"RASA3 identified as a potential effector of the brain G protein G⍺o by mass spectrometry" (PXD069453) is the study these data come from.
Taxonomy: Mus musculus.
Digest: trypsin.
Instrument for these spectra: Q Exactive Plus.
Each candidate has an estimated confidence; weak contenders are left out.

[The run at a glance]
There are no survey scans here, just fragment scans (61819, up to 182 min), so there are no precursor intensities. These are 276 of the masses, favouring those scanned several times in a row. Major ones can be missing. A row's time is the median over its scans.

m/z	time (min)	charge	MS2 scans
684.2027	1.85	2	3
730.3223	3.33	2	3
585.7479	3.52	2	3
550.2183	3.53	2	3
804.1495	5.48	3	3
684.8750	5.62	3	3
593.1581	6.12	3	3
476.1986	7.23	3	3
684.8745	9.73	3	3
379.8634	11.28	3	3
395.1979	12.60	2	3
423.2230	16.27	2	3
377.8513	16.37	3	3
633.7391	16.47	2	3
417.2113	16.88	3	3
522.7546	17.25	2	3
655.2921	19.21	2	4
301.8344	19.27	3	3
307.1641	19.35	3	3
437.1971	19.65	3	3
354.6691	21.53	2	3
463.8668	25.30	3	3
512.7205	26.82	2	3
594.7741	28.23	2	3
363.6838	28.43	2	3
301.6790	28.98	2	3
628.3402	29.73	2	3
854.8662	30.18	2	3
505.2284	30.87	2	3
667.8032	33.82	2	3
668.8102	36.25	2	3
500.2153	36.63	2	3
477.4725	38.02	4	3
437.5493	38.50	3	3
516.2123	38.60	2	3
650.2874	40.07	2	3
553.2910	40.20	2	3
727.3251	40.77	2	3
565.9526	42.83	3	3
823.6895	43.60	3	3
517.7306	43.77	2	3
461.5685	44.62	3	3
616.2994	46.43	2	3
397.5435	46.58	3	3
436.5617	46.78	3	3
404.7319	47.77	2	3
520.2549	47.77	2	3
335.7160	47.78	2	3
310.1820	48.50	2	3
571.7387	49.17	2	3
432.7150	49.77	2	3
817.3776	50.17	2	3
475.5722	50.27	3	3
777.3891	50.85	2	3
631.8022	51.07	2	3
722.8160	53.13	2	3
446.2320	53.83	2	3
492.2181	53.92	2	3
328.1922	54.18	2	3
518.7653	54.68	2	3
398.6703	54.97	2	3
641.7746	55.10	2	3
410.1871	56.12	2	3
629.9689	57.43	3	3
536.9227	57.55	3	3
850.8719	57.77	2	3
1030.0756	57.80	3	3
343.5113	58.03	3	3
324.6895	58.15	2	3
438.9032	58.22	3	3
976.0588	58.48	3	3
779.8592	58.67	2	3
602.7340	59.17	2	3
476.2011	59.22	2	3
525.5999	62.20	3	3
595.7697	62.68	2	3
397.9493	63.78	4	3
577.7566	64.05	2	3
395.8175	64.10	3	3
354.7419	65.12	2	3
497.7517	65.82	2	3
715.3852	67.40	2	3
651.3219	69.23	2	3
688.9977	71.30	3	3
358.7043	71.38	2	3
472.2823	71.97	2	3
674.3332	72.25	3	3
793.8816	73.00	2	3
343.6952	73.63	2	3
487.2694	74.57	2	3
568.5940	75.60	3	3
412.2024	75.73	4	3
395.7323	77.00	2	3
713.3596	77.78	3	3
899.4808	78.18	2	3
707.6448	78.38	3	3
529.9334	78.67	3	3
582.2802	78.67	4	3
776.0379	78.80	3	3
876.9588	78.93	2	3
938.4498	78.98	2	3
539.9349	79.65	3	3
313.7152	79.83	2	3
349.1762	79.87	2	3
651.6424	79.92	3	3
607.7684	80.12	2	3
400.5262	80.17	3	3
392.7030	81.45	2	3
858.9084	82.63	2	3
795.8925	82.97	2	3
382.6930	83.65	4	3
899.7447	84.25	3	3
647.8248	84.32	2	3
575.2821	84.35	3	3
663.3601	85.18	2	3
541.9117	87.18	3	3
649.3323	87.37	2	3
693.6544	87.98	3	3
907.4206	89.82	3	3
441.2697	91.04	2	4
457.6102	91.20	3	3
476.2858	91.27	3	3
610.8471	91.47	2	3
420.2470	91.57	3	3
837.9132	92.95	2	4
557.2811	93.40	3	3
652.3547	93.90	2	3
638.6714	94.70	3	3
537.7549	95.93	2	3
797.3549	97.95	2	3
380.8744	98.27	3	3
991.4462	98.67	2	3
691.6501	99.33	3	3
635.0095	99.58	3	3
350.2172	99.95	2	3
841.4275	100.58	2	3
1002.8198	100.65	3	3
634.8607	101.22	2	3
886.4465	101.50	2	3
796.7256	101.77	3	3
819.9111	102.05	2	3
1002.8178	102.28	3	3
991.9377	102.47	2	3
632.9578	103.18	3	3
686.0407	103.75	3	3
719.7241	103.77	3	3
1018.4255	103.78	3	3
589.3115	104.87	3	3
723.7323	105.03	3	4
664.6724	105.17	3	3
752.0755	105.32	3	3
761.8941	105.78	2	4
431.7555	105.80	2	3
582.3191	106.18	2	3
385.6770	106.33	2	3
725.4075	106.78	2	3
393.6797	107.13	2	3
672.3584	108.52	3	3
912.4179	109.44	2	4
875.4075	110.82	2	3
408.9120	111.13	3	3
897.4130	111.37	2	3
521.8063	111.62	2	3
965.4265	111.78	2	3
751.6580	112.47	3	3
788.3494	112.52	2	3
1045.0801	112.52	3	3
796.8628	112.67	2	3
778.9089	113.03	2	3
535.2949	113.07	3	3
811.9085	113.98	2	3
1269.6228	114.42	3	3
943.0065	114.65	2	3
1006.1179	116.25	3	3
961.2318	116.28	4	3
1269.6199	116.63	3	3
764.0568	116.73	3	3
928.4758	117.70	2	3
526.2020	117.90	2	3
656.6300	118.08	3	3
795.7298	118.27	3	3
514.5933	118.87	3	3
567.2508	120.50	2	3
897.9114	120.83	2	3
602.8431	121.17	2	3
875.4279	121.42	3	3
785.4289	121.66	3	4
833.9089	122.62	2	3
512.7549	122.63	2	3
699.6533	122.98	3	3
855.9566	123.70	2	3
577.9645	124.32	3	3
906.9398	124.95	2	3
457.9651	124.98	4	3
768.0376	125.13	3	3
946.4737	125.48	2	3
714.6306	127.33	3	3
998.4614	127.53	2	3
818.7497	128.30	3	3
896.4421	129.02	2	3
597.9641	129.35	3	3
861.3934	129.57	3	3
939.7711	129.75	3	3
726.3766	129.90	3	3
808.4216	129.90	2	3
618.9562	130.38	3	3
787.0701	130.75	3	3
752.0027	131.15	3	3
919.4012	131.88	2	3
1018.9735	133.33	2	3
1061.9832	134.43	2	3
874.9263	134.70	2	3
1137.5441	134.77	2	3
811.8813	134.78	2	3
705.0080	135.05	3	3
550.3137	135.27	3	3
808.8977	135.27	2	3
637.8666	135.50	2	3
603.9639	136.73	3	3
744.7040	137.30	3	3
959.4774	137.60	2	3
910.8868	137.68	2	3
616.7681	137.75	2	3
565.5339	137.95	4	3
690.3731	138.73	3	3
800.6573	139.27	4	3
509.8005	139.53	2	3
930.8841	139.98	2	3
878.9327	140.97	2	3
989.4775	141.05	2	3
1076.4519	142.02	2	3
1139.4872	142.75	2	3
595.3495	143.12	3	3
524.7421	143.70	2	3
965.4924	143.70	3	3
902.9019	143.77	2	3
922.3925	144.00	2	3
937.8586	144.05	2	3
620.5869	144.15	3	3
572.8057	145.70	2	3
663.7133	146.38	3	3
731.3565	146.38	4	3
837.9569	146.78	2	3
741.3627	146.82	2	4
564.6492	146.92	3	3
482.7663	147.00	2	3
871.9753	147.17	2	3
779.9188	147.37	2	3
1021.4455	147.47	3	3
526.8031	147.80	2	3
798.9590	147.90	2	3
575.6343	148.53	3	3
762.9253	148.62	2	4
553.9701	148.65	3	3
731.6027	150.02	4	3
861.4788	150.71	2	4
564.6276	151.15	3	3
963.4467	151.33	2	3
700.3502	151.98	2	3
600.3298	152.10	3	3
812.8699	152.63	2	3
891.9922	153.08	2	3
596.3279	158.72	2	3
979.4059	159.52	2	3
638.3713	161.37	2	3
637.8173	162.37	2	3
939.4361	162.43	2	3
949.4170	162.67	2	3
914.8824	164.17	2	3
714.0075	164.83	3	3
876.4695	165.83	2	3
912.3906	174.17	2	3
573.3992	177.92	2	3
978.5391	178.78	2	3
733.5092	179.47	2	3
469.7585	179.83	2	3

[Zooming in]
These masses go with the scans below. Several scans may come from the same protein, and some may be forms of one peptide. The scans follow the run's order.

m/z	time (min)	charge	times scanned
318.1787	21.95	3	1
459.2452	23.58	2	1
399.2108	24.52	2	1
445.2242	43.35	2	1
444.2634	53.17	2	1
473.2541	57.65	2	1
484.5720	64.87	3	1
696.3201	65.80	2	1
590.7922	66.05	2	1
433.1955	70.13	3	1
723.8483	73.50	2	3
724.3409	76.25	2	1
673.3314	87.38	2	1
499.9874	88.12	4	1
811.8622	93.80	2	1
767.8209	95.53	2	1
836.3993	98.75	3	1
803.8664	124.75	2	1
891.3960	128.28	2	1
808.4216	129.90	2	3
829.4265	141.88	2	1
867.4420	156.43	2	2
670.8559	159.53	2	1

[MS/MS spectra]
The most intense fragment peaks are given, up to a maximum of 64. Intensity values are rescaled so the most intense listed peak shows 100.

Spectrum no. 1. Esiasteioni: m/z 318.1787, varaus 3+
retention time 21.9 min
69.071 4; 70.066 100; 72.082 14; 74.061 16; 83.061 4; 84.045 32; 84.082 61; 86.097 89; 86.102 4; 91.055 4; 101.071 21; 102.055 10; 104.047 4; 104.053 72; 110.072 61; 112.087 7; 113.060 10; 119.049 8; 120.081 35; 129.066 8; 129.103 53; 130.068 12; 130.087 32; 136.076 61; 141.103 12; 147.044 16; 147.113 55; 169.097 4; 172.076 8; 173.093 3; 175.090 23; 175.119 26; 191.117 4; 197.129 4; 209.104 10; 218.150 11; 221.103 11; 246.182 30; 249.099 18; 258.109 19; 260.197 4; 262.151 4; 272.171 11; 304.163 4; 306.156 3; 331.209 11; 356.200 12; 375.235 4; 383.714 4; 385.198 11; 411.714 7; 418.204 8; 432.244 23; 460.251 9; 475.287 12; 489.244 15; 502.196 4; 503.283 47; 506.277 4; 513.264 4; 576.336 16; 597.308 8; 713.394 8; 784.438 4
Suggested sequence: APAHTSQLK
Match confidence: 99%
Annotated peaks: {"70.066": "imm(P)", "86.097": "imm(L/I)", "84.082": "imm(K-NH3)", "110.072": "imm(H)", "147.113": "y1", "129.103": "y1-H2O", "84.045": "imm(Q-NH3)", "130.087": "y1-NH3", "432.244": "y8-H2O^2", "101.071": "imm(Q)", "576.336": "y5", "74.061": "y1^2", "141.103": "a2", "475.287": "y4", "713.394": "y6", "169.097": "b2", "260.197": "y2", "383.714": "y7-H2O^2", "784.438": "y7", "262.151": "y7^3", "306.156": "internal PAH"}

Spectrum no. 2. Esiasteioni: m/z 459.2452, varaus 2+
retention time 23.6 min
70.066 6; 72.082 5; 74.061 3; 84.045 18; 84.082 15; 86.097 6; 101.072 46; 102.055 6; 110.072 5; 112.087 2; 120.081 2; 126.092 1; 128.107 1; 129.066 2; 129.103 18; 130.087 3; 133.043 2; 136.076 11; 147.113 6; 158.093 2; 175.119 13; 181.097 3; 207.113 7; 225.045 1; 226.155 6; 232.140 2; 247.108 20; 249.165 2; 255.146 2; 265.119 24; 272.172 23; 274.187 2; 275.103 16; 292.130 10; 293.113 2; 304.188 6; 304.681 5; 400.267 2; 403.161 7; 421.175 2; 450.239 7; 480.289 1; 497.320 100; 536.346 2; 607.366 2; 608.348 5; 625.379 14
Suggested sequence: EYQPKPR
Match confidence: 99%
Annotated peaks: {"497.320": "y4", "101.072": "imm(Q)", "265.119": "a2", "272.172": "y2", "84.045": "imm(E-H2O)", "275.103": "b2-H2O", "84.082": "imm(K-NH3)", "625.379": "y5", "175.119": "y1", "136.076": "imm(Y)", "292.130": "internal YQ", "403.161": "b3-H2O", "450.239": "precursor-H2O^2", "102.055": "a1", "70.066": "imm(P)", "226.155": "internal PK", "304.681": "y5-NH3^2", "608.348": "y5-NH3", "421.175": "b3", "293.113": "b2", "255.146": "y2-NH3", "158.093": "y1-NH3", "400.267": "y3", "112.087": "imm(R-NH3)", "249.165": "y4^2", "480.289": "y4-NH3"}

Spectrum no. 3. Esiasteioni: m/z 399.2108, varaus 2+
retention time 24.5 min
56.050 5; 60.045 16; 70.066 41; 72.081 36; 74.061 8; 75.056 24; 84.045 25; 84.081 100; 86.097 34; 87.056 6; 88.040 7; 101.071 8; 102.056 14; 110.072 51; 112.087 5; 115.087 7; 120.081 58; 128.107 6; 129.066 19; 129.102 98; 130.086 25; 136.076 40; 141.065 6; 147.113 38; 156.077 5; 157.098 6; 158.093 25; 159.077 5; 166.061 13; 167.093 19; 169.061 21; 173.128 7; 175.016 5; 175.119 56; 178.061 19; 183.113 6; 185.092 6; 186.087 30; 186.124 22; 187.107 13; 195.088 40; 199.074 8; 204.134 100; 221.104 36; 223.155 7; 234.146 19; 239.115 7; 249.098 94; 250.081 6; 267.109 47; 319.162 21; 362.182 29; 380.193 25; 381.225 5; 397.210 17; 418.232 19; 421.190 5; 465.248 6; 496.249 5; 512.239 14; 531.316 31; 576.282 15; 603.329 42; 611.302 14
Suggested sequence: EHLVDGK
Match confidence: 99%
Annotated peaks: {"204.134": "y2", "84.081": "imm(K-NH3)", "129.102": "y1-H2O", "249.098": "b2-H2O", "110.072": "imm(H)", "267.109": "b2", "147.113": "y1", "72.081": "imm(V)", "86.097": "imm(L/I)", "531.316": "y5", "362.182": "b3-H2O", "380.193": "b3", "84.045": "imm(E-H2O)", "130.086": "y1-NH3", "186.124": "y2-H2O", "319.162": "y3", "418.232": "y4", "576.282": "b5-H2O", "102.056": "a1", "187.107": "y2-NH3", "88.040": "imm(D)", "239.115": "a2", "465.248": "internal HLVD"}

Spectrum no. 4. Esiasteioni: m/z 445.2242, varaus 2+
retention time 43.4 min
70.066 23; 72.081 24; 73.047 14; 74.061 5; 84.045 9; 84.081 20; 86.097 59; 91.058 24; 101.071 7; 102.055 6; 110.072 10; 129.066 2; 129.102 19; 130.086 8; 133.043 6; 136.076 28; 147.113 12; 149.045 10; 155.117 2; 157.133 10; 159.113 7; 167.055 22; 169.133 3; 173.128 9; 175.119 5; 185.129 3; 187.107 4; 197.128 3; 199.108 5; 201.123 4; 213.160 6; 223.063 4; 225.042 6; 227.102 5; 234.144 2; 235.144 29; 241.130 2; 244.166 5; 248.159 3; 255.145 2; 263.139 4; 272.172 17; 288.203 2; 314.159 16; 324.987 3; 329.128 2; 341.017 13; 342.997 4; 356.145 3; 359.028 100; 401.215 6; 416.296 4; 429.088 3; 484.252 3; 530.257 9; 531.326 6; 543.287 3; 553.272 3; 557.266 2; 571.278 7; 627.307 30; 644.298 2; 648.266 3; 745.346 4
Suggested sequence: YVPEEPR
Match confidence: 95%
Annotated peaks: {"627.307": "y5", "235.144": "a2", "136.076": "imm(Y)", "72.081": "imm(V)", "70.066": "imm(P)", "272.172": "y2", "314.159": "y5^2", "84.045": "imm(E-H2O)", "530.257": "y4", "401.215": "y3", "102.055": "imm(E)", "175.119": "y1", "263.139": "b2", "356.145": "internal PEE", "255.145": "y2-NH3"}

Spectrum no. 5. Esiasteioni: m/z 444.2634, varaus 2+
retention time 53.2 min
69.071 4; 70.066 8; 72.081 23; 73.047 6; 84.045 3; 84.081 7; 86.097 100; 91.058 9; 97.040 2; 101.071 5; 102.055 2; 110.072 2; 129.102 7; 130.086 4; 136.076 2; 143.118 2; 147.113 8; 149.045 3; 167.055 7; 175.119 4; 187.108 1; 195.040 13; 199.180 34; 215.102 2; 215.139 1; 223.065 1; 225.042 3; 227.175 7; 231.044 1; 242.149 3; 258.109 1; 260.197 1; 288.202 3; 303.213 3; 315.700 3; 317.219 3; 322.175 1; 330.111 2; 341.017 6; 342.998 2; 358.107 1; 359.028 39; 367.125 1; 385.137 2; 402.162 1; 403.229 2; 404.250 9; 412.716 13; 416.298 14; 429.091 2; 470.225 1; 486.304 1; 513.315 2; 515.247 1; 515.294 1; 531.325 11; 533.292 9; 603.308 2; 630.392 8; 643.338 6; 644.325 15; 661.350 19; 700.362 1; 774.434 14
Suggested sequence: ILQESGLK
Match confidence: 98%
Annotated peaks: {"86.097": "imm(L/I)", "199.180": "a2", "661.350": "y6", "644.325": "y6-NH3", "774.434": "y7", "404.250": "y4", "533.292": "y5", "147.113": "y1", "227.175": "b2", "129.102": "y1-H2O", "84.081": "imm(K-NH3)", "643.338": "y6-H2O", "101.071": "imm(Q)", "130.086": "y1-NH3", "84.045": "imm(E-H2O)", "317.219": "y3", "242.149": "internal LQ", "102.055": "imm(E)", "260.197": "y2", "258.109": "internal QE", "322.175": "y6-H2O^2", "402.162": "internal QESG"}

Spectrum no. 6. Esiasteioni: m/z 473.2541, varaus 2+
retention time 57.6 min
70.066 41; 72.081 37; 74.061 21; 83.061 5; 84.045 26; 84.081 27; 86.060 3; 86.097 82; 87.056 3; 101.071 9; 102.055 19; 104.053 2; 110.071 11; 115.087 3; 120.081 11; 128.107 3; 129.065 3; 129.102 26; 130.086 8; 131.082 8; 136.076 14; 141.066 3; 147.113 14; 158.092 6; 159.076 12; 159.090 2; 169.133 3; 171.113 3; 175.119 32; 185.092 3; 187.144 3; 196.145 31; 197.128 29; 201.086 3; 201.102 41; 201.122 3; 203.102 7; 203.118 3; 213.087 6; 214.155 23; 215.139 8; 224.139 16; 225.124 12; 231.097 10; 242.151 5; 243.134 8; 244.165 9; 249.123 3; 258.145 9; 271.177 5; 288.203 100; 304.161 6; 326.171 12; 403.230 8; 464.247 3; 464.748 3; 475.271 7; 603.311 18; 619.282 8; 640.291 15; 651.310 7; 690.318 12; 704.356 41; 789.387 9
Suggested sequence: QLTEADLR
Match confidence: 99%
Annotated peaks: {"288.203": "y2", "86.097": "imm(L/I)", "704.356": "y6", "175.119": "y1", "197.128": "internal LT-H2O", "84.045": "imm(E-H2O)", "214.155": "a2", "74.061": "imm(T)", "102.055": "imm(E)", "603.311": "y5", "224.139": "b2-H2O", "640.291": "b6-H2O", "225.124": "b2-NH3", "326.171": "b3-NH3", "231.097": "internal TE", "101.071": "a1", "215.139": "internal LT", "403.230": "y3", "203.102": "internal TE-CO", "158.092": "y1-NH3", "213.087": "internal TE-H2O", "271.177": "y2-NH3", "242.151": "b2", "187.144": "internal LT-CO", "464.748": "precursor-H2O^2 M+1", "201.086": "internal EA", "464.247": "precursor-H2O^2"}

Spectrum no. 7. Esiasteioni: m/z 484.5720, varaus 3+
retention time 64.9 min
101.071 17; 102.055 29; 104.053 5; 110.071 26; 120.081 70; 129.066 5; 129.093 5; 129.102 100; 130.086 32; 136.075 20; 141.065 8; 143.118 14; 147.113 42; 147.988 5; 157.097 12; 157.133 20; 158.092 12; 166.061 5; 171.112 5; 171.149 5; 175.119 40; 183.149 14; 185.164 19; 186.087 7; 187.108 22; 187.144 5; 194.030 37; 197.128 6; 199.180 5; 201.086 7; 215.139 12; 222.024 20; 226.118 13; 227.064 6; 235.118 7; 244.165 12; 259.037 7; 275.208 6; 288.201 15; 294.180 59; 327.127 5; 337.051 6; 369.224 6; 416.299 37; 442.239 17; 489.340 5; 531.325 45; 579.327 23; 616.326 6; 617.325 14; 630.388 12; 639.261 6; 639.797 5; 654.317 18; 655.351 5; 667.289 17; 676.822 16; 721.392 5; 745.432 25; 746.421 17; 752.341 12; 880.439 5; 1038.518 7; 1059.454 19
Suggested sequence: VGGAEGTKLDDDFK
Match confidence: 99%
Annotated peaks: {"129.102": "a2", "120.081": "imm(F)", "294.180": "y2", "147.113": "y1", "130.086": "y1-NH3", "102.055": "imm(E)", "676.822": "y13^2", "752.341": "y6", "157.097": "b2", "186.087": "internal GGA", "1038.518": "y9", "639.261": "y5", "639.797": "y12-NH3^2", "880.439": "y7"}

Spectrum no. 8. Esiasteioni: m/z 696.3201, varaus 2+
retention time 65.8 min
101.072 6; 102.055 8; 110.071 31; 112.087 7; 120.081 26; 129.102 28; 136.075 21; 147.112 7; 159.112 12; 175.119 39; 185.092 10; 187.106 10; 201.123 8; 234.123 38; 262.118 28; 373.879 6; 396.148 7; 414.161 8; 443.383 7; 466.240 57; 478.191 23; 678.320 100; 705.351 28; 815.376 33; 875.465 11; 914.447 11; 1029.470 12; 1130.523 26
Suggested sequence: NFTDVHPDYGAR
Match confidence: 99%
Annotated peaks: {"678.320": "y6", "466.240": "y4", "175.119": "y1", "234.123": "a2", "815.376": "y7", "110.071": "imm(H)", "262.118": "b2", "120.081": "imm(F)", "1130.523": "y10", "478.191": "b4", "136.075": "imm(Y)", "1029.470": "y9", "914.447": "y8", "112.087": "imm(R-NH3)"}

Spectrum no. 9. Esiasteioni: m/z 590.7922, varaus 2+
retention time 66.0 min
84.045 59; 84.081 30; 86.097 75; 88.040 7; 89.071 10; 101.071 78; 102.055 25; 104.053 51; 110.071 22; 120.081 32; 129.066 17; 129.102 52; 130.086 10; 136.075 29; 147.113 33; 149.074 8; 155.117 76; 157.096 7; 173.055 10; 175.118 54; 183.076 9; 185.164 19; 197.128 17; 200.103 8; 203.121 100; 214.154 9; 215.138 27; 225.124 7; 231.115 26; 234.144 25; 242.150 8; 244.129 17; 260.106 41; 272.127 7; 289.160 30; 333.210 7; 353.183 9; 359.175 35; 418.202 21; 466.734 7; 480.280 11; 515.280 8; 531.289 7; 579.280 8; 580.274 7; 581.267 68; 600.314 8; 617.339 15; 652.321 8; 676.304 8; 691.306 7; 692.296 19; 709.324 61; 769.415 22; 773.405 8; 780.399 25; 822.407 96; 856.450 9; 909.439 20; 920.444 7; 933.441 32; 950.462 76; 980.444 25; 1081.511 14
Suggested sequence: VMQLQYENR
Match confidence: 99%
Annotated peaks: {"203.121": "a2", "822.407": "y6", "101.071": "imm(Q)", "950.462": "y7", "86.097": "imm(L/I)", "581.267": "y4", "709.324": "y5", "84.045": "imm(E-H2O)", "175.118": "y1", "104.053": "imm(M)", "260.106": "internal MQ", "359.175": "b3", "933.441": "y7-NH3", "289.160": "y2", "136.075": "imm(Y)", "231.115": "b2", "102.055": "imm(E)", "418.202": "y3", "692.296": "y5-NH3", "1081.511": "y8", "214.154": "internal QL-CO", "600.314": "b5", "242.150": "internal QL", "691.306": "y5-H2O", "466.734": "y7-H2O^2"}

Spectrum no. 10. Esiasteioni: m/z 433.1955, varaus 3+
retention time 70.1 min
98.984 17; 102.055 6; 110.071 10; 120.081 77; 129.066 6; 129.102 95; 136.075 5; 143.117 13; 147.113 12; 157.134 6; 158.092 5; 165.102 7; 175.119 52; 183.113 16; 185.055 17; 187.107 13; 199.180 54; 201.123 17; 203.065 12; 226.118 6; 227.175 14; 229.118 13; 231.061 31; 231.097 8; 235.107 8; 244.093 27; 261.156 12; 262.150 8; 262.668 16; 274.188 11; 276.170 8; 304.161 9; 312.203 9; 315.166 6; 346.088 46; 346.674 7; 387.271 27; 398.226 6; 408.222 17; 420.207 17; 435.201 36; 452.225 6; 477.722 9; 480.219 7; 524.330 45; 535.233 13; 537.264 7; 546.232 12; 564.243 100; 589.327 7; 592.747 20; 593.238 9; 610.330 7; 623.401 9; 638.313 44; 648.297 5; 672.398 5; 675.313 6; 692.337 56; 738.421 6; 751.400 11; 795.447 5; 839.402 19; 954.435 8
Suggested sequence: LDDDFKEMER
Match confidence: 99%
Annotated peaks: {"564.243": "y4", "120.081": "imm(F)", "692.337": "y5", "175.119": "y1", "346.088": "internal DDD", "435.201": "y3", "592.747": "y9^2", "839.402": "y6", "420.207": "y6^2", "201.123": "a2", "535.233": "y8^2", "229.118": "b2", "546.232": "y4-H2O", "477.722": "y7^2", "304.161": "y2", "954.435": "y7", "346.674": "y5^2", "102.055": "imm(E)", "675.313": "y5-NH3", "158.092": "y1-NH3"}

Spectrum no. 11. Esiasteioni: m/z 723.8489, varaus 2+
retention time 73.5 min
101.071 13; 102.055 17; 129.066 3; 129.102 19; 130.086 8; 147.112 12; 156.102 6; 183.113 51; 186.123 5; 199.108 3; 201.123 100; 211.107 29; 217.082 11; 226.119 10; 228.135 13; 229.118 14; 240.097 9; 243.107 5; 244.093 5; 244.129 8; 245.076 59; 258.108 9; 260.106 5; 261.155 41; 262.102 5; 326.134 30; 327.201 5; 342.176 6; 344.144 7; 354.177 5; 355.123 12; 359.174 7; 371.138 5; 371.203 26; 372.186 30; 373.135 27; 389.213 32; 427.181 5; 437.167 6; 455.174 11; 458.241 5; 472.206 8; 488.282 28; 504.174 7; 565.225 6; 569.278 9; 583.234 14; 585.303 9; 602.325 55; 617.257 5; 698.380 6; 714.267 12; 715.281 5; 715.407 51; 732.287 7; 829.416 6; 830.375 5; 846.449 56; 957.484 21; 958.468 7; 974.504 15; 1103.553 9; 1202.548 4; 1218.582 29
Suggested sequence: EVDEQMLNVQNK
Match confidence: 99%
Annotated peaks: {"201.123": "a2", "245.076": "internal DE", "846.449": "y7", "602.325": "y5", "715.407": "y6", "261.155": "y2", "389.213": "y3", "326.134": "b3-H2O", "372.186": "y3-NH3", "1218.582": "y10", "211.107": "b2-H2O", "488.282": "y4", "373.135": "internal DEQ", "371.203": "y3-H2O", "957.484": "y8-NH3", "129.102": "y1-H2O", "102.055": "a1", "974.504": "y8", "229.118": "b2", "583.234": "b5-H2O", "101.071": "imm(Q)", "228.135": "internal LN", "355.123": "internal DEQ-H2O", "147.112": "y1", "217.082": "internal DE-CO", "455.174": "b4-H2O", "585.303": "y5-NH3", "258.108": "internal EQ", "240.097": "internal EQ-H2O", "1103.553": "y9", "472.206": "internal VDEQ", "244.129": "y2-NH3", "130.086": "y1-NH3", "344.144": "b3", "732.287": "b6", "504.174": "internal DEQM", "359.174": "internal MLN", "698.380": "y6-NH3", "342.176": "internal NVQ", "829.416": "y7-NH3", "458.241": "internal MLNV", "243.107": "internal QN", "260.106": "internal QM", "327.201": "internal LNV"}

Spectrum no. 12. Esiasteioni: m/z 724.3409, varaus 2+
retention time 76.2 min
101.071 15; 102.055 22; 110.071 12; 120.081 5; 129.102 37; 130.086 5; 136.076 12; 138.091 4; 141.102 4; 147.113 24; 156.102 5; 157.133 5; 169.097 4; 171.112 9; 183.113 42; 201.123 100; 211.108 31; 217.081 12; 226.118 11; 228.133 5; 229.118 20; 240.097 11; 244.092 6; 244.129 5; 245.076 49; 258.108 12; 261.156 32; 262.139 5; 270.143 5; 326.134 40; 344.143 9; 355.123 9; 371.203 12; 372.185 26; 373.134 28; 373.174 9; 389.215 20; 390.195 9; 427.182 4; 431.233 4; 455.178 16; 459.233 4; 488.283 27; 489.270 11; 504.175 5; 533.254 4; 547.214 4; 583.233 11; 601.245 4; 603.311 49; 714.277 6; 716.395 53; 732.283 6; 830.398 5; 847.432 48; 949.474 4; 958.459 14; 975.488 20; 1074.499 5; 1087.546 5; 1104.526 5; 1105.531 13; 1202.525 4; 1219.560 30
Relative to scan 11, the neutral mass is about 0.98 Da heavier. Shared peaks include that scan's b2, b3, b6, y1, y2, y3 and y4. Shifted by that mass: that scan's y5 to 603.311, y6 to 716.395, y7 to 847.432, y8 to 975.488, y9 to 1104.526.
Suggested sequence: EVDEQMLN[Deamidated]VQNK
Match confidence: 95%
Annotated peaks: {"201.123": "a2", "716.395": "y6", "245.076": "internal DE", "603.311": "y5", "847.432": "y7", "326.134": "b3-H2O", "129.102": "y1-H2O", "261.156": "y2", "211.108": "b2-H2O", "1219.560": "y10", "373.134": "internal DEQ", "488.283": "y4", "372.185": "y3-NH3", "147.113": "y1", "102.055": "a1", "975.488": "y8", "229.118": "b2", "389.215": "y3", "455.178": "b4-H2O", "101.071": "imm(Q)", "958.459": "y8-NH3", "371.203": "y3-H2O", "258.108": "internal EQ", "217.081": "internal DE-CO", "240.097": "internal EQ-H2O", "583.233": "b5-H2O", "355.123": "internal DEQ-H2O", "344.143": "b3", "732.283": "b6", "714.277": "b6-H2O", "1104.526": "y9", "130.086": "y1-NH3", "228.133": "internal VQ", "504.175": "internal DEQM", "244.129": "y2-NH3", "830.398": "y7-NH3", "601.245": "b5", "1202.525": "y10-NH3"}

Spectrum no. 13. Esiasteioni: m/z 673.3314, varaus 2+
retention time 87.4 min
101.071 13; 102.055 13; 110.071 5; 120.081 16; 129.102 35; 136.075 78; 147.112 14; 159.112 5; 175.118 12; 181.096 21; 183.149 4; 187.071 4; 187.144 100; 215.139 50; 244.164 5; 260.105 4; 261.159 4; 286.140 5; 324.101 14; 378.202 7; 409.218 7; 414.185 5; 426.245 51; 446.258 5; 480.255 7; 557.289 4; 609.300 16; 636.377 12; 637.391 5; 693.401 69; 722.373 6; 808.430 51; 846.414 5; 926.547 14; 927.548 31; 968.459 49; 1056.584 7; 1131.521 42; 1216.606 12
Suggested sequence: TLYC[Carbamidomethyl]DGPLPGPR
Match confidence: 99%
Annotated peaks: {"187.144": "a2", "136.075": "imm(Y)", "693.401": "y7", "808.430": "y8", "426.245": "y4", "215.139": "b2", "968.459": "y9", "1131.521": "y10", "324.101": "internal YC[Carbamidomethyl]", "175.118": "y1", "636.377": "y6", "378.202": "b3", "409.218": "y4-NH3"}

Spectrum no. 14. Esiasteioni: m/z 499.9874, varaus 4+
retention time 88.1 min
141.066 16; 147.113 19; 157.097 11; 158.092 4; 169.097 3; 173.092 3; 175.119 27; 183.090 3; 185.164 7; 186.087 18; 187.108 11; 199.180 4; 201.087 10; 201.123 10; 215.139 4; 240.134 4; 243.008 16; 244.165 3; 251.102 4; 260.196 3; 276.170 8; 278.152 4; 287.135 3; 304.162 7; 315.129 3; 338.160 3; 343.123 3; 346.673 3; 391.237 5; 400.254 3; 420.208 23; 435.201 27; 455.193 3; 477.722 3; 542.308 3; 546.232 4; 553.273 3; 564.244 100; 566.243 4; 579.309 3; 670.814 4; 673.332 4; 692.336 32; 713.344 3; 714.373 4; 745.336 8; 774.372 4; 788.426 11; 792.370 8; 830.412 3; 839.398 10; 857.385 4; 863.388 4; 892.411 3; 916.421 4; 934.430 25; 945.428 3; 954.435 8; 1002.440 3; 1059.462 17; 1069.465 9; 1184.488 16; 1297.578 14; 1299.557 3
Relative to scan 7, the neutral mass is about 545.23 Da heavier. Shared peaks include scan 7's b2. Shifted by that mass: that scan's y1 to 692.336 (y5 here), y5 to 1184.488 (y9 here), y6 to 1297.578 (y10 here).
Suggested sequence: VGGAEGTKLDDDFKEMER
Match confidence: 99%
Annotated peaks: {"564.244": "y4", "692.336": "y5", "175.119": "y1", "435.201": "y3", "420.208": "y6^2", "186.087": "internal GGA", "1184.488": "y9", "1297.578": "y10", "157.097": "b2", "201.087": "internal AE", "1069.465": "y8", "954.435": "y7", "276.170": "internal FK", "792.370": "y13^2", "304.162": "y2", "546.232": "y4-H2O", "158.092": "y1-NH3", "287.135": "y2-NH3", "346.673": "y5^2", "315.129": "internal GGAE", "892.411": "y15^2", "173.092": "internal AE-CO", "477.722": "y7^2", "400.254": "internal GTKL", "713.344": "y11^2", "338.160": "y5-NH3^2"}

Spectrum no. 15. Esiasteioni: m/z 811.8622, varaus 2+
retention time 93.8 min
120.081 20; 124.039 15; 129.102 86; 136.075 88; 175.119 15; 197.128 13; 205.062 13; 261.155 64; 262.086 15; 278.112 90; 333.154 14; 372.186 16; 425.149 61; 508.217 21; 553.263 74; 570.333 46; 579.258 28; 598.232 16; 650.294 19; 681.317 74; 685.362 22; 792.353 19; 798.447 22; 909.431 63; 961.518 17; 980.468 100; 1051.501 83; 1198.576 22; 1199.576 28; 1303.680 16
Suggested sequence: YGGM[Oxidation]FAAVEGAYENK
Match confidence: 99%
Annotated peaks: {"980.468": "y9", "278.112": "b3", "136.075": "imm(Y)", "129.102": "y1-H2O", "1051.501": "y10", "553.263": "y4", "681.317": "y6", "261.155": "y2", "909.431": "y8", "425.149": "b4", "1199.576": "y11 M+1", "579.258": "b6-CH4SO", "1198.576": "y11", "508.217": "b5-CH4SO", "120.081": "imm(F)", "650.294": "b7-CH4SO", "792.353": "y7-H2O", "372.186": "y3-H2O", "262.086": "internal GGM[Oxidation]", "205.062": "internal GM[Oxidation]"}

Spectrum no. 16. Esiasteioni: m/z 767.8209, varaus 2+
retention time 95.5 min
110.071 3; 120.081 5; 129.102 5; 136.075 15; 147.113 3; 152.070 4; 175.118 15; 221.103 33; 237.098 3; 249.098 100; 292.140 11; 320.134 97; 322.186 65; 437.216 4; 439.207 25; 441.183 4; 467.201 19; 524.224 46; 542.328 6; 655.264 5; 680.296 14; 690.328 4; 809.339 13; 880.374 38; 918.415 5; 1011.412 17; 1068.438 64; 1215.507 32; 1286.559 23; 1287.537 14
Suggested sequence: [Gln->pyro-Glu]-QHAFGMAENEDFR
Match confidence: 99%
Annotated peaks: {"249.098": "b2", "320.134": "b3", "322.186": "y2", "1068.438": "y9", "524.224": "b5", "880.374": "y7", "221.103": "a2", "1215.507": "y10", "439.207": "a4", "467.201": "b4", "1011.412": "y8", "175.118": "y1", "680.296": "y5", "809.339": "y6", "292.140": "a3", "120.081": "imm(F)", "655.264": "b6", "437.216": "y3", "110.071": "imm(H)"}

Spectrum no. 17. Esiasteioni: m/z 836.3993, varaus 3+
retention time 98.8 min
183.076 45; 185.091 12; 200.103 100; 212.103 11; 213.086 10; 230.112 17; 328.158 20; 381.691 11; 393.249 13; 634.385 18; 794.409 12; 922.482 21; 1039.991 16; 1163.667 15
Suggested sequence: AQQTPTEDDNEDLKC[Carbamidomethyl]QLQFVK
Match confidence: 90%
Annotated peaks: {"200.103": "b2", "183.076": "b2-NH3", "922.482": "y7", "328.158": "b3", "634.385": "y5", "230.112": "internal QT", "1039.991": "y17^2", "1163.667": "y9", "393.249": "y3", "212.103": "internal QT-H2O"}

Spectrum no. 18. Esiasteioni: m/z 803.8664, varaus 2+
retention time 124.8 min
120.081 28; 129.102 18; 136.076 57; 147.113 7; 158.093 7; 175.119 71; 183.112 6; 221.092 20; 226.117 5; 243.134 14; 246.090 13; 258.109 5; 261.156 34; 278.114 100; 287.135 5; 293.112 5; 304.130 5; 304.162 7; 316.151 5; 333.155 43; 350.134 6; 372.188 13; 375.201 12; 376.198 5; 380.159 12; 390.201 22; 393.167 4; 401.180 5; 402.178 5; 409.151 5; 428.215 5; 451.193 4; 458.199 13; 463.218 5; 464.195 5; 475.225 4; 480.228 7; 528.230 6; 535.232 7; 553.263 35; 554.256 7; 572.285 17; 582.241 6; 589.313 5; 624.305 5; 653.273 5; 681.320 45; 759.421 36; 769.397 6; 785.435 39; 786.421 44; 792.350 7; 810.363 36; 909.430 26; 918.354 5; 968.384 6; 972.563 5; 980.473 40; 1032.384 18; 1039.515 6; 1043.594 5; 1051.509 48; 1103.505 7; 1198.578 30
Compared with scan 15, this peptide measures about 15.99 Da lighter. Recurring here: that scan's b3, y2, y4, y6, y8, y9, y10 and y11. Moved by the same mass: that scan's b4 to 409.151.
Suggested sequence: YGGMFAAVEGAYENK
Match confidence: 99%
Annotated peaks: {"278.114": "b3", "136.076": "imm(Y)", "1051.509": "y10", "681.320": "y6", "980.473": "y9", "810.363": "y7", "553.263": "y4", "261.156": "y2", "1198.578": "y11", "120.081": "imm(F)", "909.430": "y8", "390.201": "y3", "221.092": "b2", "129.102": "y1-H2O", "372.188": "y3-H2O", "246.090": "internal GGM", "792.350": "y7-H2O", "147.113": "y1", "293.112": "internal YE", "624.305": "y5", "258.109": "internal EGA", "409.151": "b4"}

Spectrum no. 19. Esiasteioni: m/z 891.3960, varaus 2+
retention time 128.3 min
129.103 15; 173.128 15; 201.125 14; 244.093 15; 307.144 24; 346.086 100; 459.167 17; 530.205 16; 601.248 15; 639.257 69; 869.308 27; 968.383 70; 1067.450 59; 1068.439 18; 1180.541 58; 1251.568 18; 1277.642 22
Suggested sequence: NEIDELRTEMDEMR with an M+1 precursor
Match confidence: 40%
Also possible: none of these, probability 60%
Annotated peaks: {"1067.450": "y8", "1180.541": "y9", "601.248": "b5", "244.093": "b2"}

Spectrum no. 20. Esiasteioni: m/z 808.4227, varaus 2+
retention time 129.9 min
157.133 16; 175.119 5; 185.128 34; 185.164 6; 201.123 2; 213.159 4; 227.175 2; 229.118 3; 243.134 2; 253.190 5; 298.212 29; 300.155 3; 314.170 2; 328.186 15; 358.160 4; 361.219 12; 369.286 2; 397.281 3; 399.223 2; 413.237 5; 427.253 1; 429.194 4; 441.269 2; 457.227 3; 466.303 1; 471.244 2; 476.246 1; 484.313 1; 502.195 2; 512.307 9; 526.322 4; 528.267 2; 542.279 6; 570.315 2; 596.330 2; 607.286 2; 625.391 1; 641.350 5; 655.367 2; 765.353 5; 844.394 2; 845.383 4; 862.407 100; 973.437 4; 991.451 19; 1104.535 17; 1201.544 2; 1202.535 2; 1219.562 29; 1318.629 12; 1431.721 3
Suggested sequence: AILVDLEPGTMDSVR
Match confidence: 99%
Annotated peaks: {"862.407": "y8", "185.128": "b2", "1219.562": "y11", "298.212": "b3", "991.451": "y9", "1104.535": "y10", "157.133": "a2", "328.186": "internal LVD", "1318.629": "y12", "361.219": "y3", "512.307": "b5", "185.164": "internal LV-CO", "765.353": "y7", "175.119": "y1", "845.383": "y8-NH3", "973.437": "y9-H2O", "213.159": "internal LV", "358.160": "internal DLE", "1431.721": "y13", "229.118": "internal DL", "397.281": "b4", "457.227": "internal VDLE", "441.269": "internal ILVD", "1202.535": "y11-NH3", "201.123": "internal DL-CO", "1201.544": "y11-H2O", "369.286": "a4", "243.134": "internal LE", "607.286": "y5", "227.175": "internal IL", "844.394": "y8-H2O", "502.195": "internal PGTMD", "476.246": "y4", "625.391": "b6", "484.313": "a5"}

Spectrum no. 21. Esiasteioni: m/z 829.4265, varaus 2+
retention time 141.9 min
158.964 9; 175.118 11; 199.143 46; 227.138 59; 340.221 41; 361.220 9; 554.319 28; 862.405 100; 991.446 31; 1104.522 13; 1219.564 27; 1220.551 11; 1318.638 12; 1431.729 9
Compared with scan 20, the neutral mass is about 42.01 Da heavier. Recurring here: that scan's y1, y3, y8, y9, y10, y11, y12 and y13. Moved by the same mass: that scan's b2 to 227.138, b3 to 340.221, b5 to 554.319.
Suggested sequence: [Acetyl]-AILVDLEPGTMDSVR
Match confidence: 85%
Also possible: none of these, probability 15%
Annotated peaks: {"862.405": "y8", "227.138": "b2", "199.143": "a2", "340.221": "b3", "991.446": "y9", "554.319": "b5", "1219.564": "y11", "1104.522": "y10", "1318.638": "y12", "175.118": "y1", "361.220": "y3", "1431.729": "y13"}

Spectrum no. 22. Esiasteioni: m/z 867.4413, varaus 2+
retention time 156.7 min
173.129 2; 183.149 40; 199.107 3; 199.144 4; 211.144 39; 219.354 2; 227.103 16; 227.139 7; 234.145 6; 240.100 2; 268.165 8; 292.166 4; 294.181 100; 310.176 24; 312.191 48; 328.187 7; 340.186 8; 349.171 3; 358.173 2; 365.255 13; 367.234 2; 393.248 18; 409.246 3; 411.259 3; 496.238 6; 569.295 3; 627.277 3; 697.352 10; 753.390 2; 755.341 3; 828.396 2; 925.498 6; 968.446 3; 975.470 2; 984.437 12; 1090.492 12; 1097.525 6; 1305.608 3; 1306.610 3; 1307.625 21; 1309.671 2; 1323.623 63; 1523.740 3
Suggested sequence: [Delta:H(2)C(2)]-ALTVPELTQQMFDSK
Match confidence: 90%
Annotated peaks: {"294.181": "b3-H2O", "1323.623": "y11", "312.191": "b3", "183.149": "a2", "211.144": "b2", "393.248": "b4-H2O", "227.103": "internal PE", "984.437": "y8", "697.352": "internal PELTQQ", "340.186": "internal PEL", "234.145": "y2", "1097.525": "y9", "496.238": "y4", "199.107": "internal PE-CO", "755.341": "y6", "569.295": "internal PELTQ", "411.259": "b4", "627.277": "y5", "1306.610": "y11-H2O M+1", "1305.608": "y11-H2O", "349.171": "y3", "1523.740": "y13", "358.173": "internal TQQ"}

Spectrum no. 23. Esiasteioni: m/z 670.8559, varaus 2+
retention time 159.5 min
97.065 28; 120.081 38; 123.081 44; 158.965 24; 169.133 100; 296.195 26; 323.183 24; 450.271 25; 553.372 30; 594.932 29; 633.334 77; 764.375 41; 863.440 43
Suggested sequence: [Gln->pyro-Glu]-QGLPVVMPVFDR
Match confidence: 90%
Annotated peaks: {"633.334": "y5", "863.440": "y7", "764.375": "y6", "120.081": "imm(F)", "296.195": "internal PVV"}

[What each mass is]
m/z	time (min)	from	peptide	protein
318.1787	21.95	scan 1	APAHTSQLK	Prr36
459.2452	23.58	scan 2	EYQPKPR	Sh3gl2
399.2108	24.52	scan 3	EHLVDGK	Rasgrf2
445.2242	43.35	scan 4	YVPEEPR	Ajm1
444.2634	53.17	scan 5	ILQESGLK	Blvrb
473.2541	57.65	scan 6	QLTEADLR	Mpp2
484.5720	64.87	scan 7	VGGAEGTKLDDDFK	Sh3gl2 (or a close relative)
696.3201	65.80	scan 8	NFTDVHPDYGAR	Cat
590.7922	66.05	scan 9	VMQLQYENR	Mtcl3
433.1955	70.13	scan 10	LDDDFKEMER	Sh3gl2
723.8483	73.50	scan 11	EVDEQMLNVQNK	Tubb2a (or a close relative)
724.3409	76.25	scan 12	EVDEQMLN[Deamidated]VQNK	Tubb2a (or a close relative)
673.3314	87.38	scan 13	TLYC[Carbamidomethyl]DGPLPGPR	Ajm1
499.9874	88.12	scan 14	VGGAEGTKLDDDFKEMER	Sh3gl2
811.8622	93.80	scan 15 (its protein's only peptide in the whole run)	YGGM[Oxidation]FAAVEGAYENK	Crmp1 (rests on one peptide)
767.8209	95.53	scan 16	[Gln->pyro-Glu]-QHAFGMAENEDFR	Syn2
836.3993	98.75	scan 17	AQQTPTEDDNEDLKC[Carbamidomethyl]QLQFVK	Mtcl3
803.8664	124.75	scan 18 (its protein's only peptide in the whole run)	YGGMFAAVEGAYENK	Crmp1 (rests on one peptide)
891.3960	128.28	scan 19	NEIDELRTEMDEMR with an M+1 precursor (only a guess)	Mtcl3, if the peptide is right
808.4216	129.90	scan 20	AILVDLEPGTMDSVR	Tubb2a (or a close relative)
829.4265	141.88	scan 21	[Acetyl]-AILVDLEPGTMDSVR	Tubb2a (or a close relative)
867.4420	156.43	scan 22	[Delta:H(2)C(2)]-ALTVPELTQQMFDSK	Tubb2a (or a close relative)
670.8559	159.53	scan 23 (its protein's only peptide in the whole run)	[Gln->pyro-Glu]-QGLPVVMPVFDR	Pde8b (rests on one peptide)

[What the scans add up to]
- Scans 2, 7, 10 and 14: 4 peptides of Endophilin-A1 (Sh3gl2, Q62420). These scans cover residues 21-38 and 254-260 of its 352 residues. 1 of the peptides could also come from a close relative.
- Scans 4 and 13: 2 peptides of Apical junction component 1 homolog (Ajm1, A2AJA9). These scans cover residues 251-262 and 360-366 of its 974 residues.
- Scans 9 and 17: 2 peptides of Microtubule cross-linking factor 3 (Mtcl3, Q6NZL0). These scans cover residues 511-531 and 717-725 of its 945 residues. Scan 19 may belong here too.
- Scans 11, 12, 20, 21 and 22: 3 peptides of Tubulin beta-2A chain (Tubb2a, Q7TMM9). These scans cover residues 63-77, 283-297 and 325-336 of its 445 residues. Each could also come from a close relative.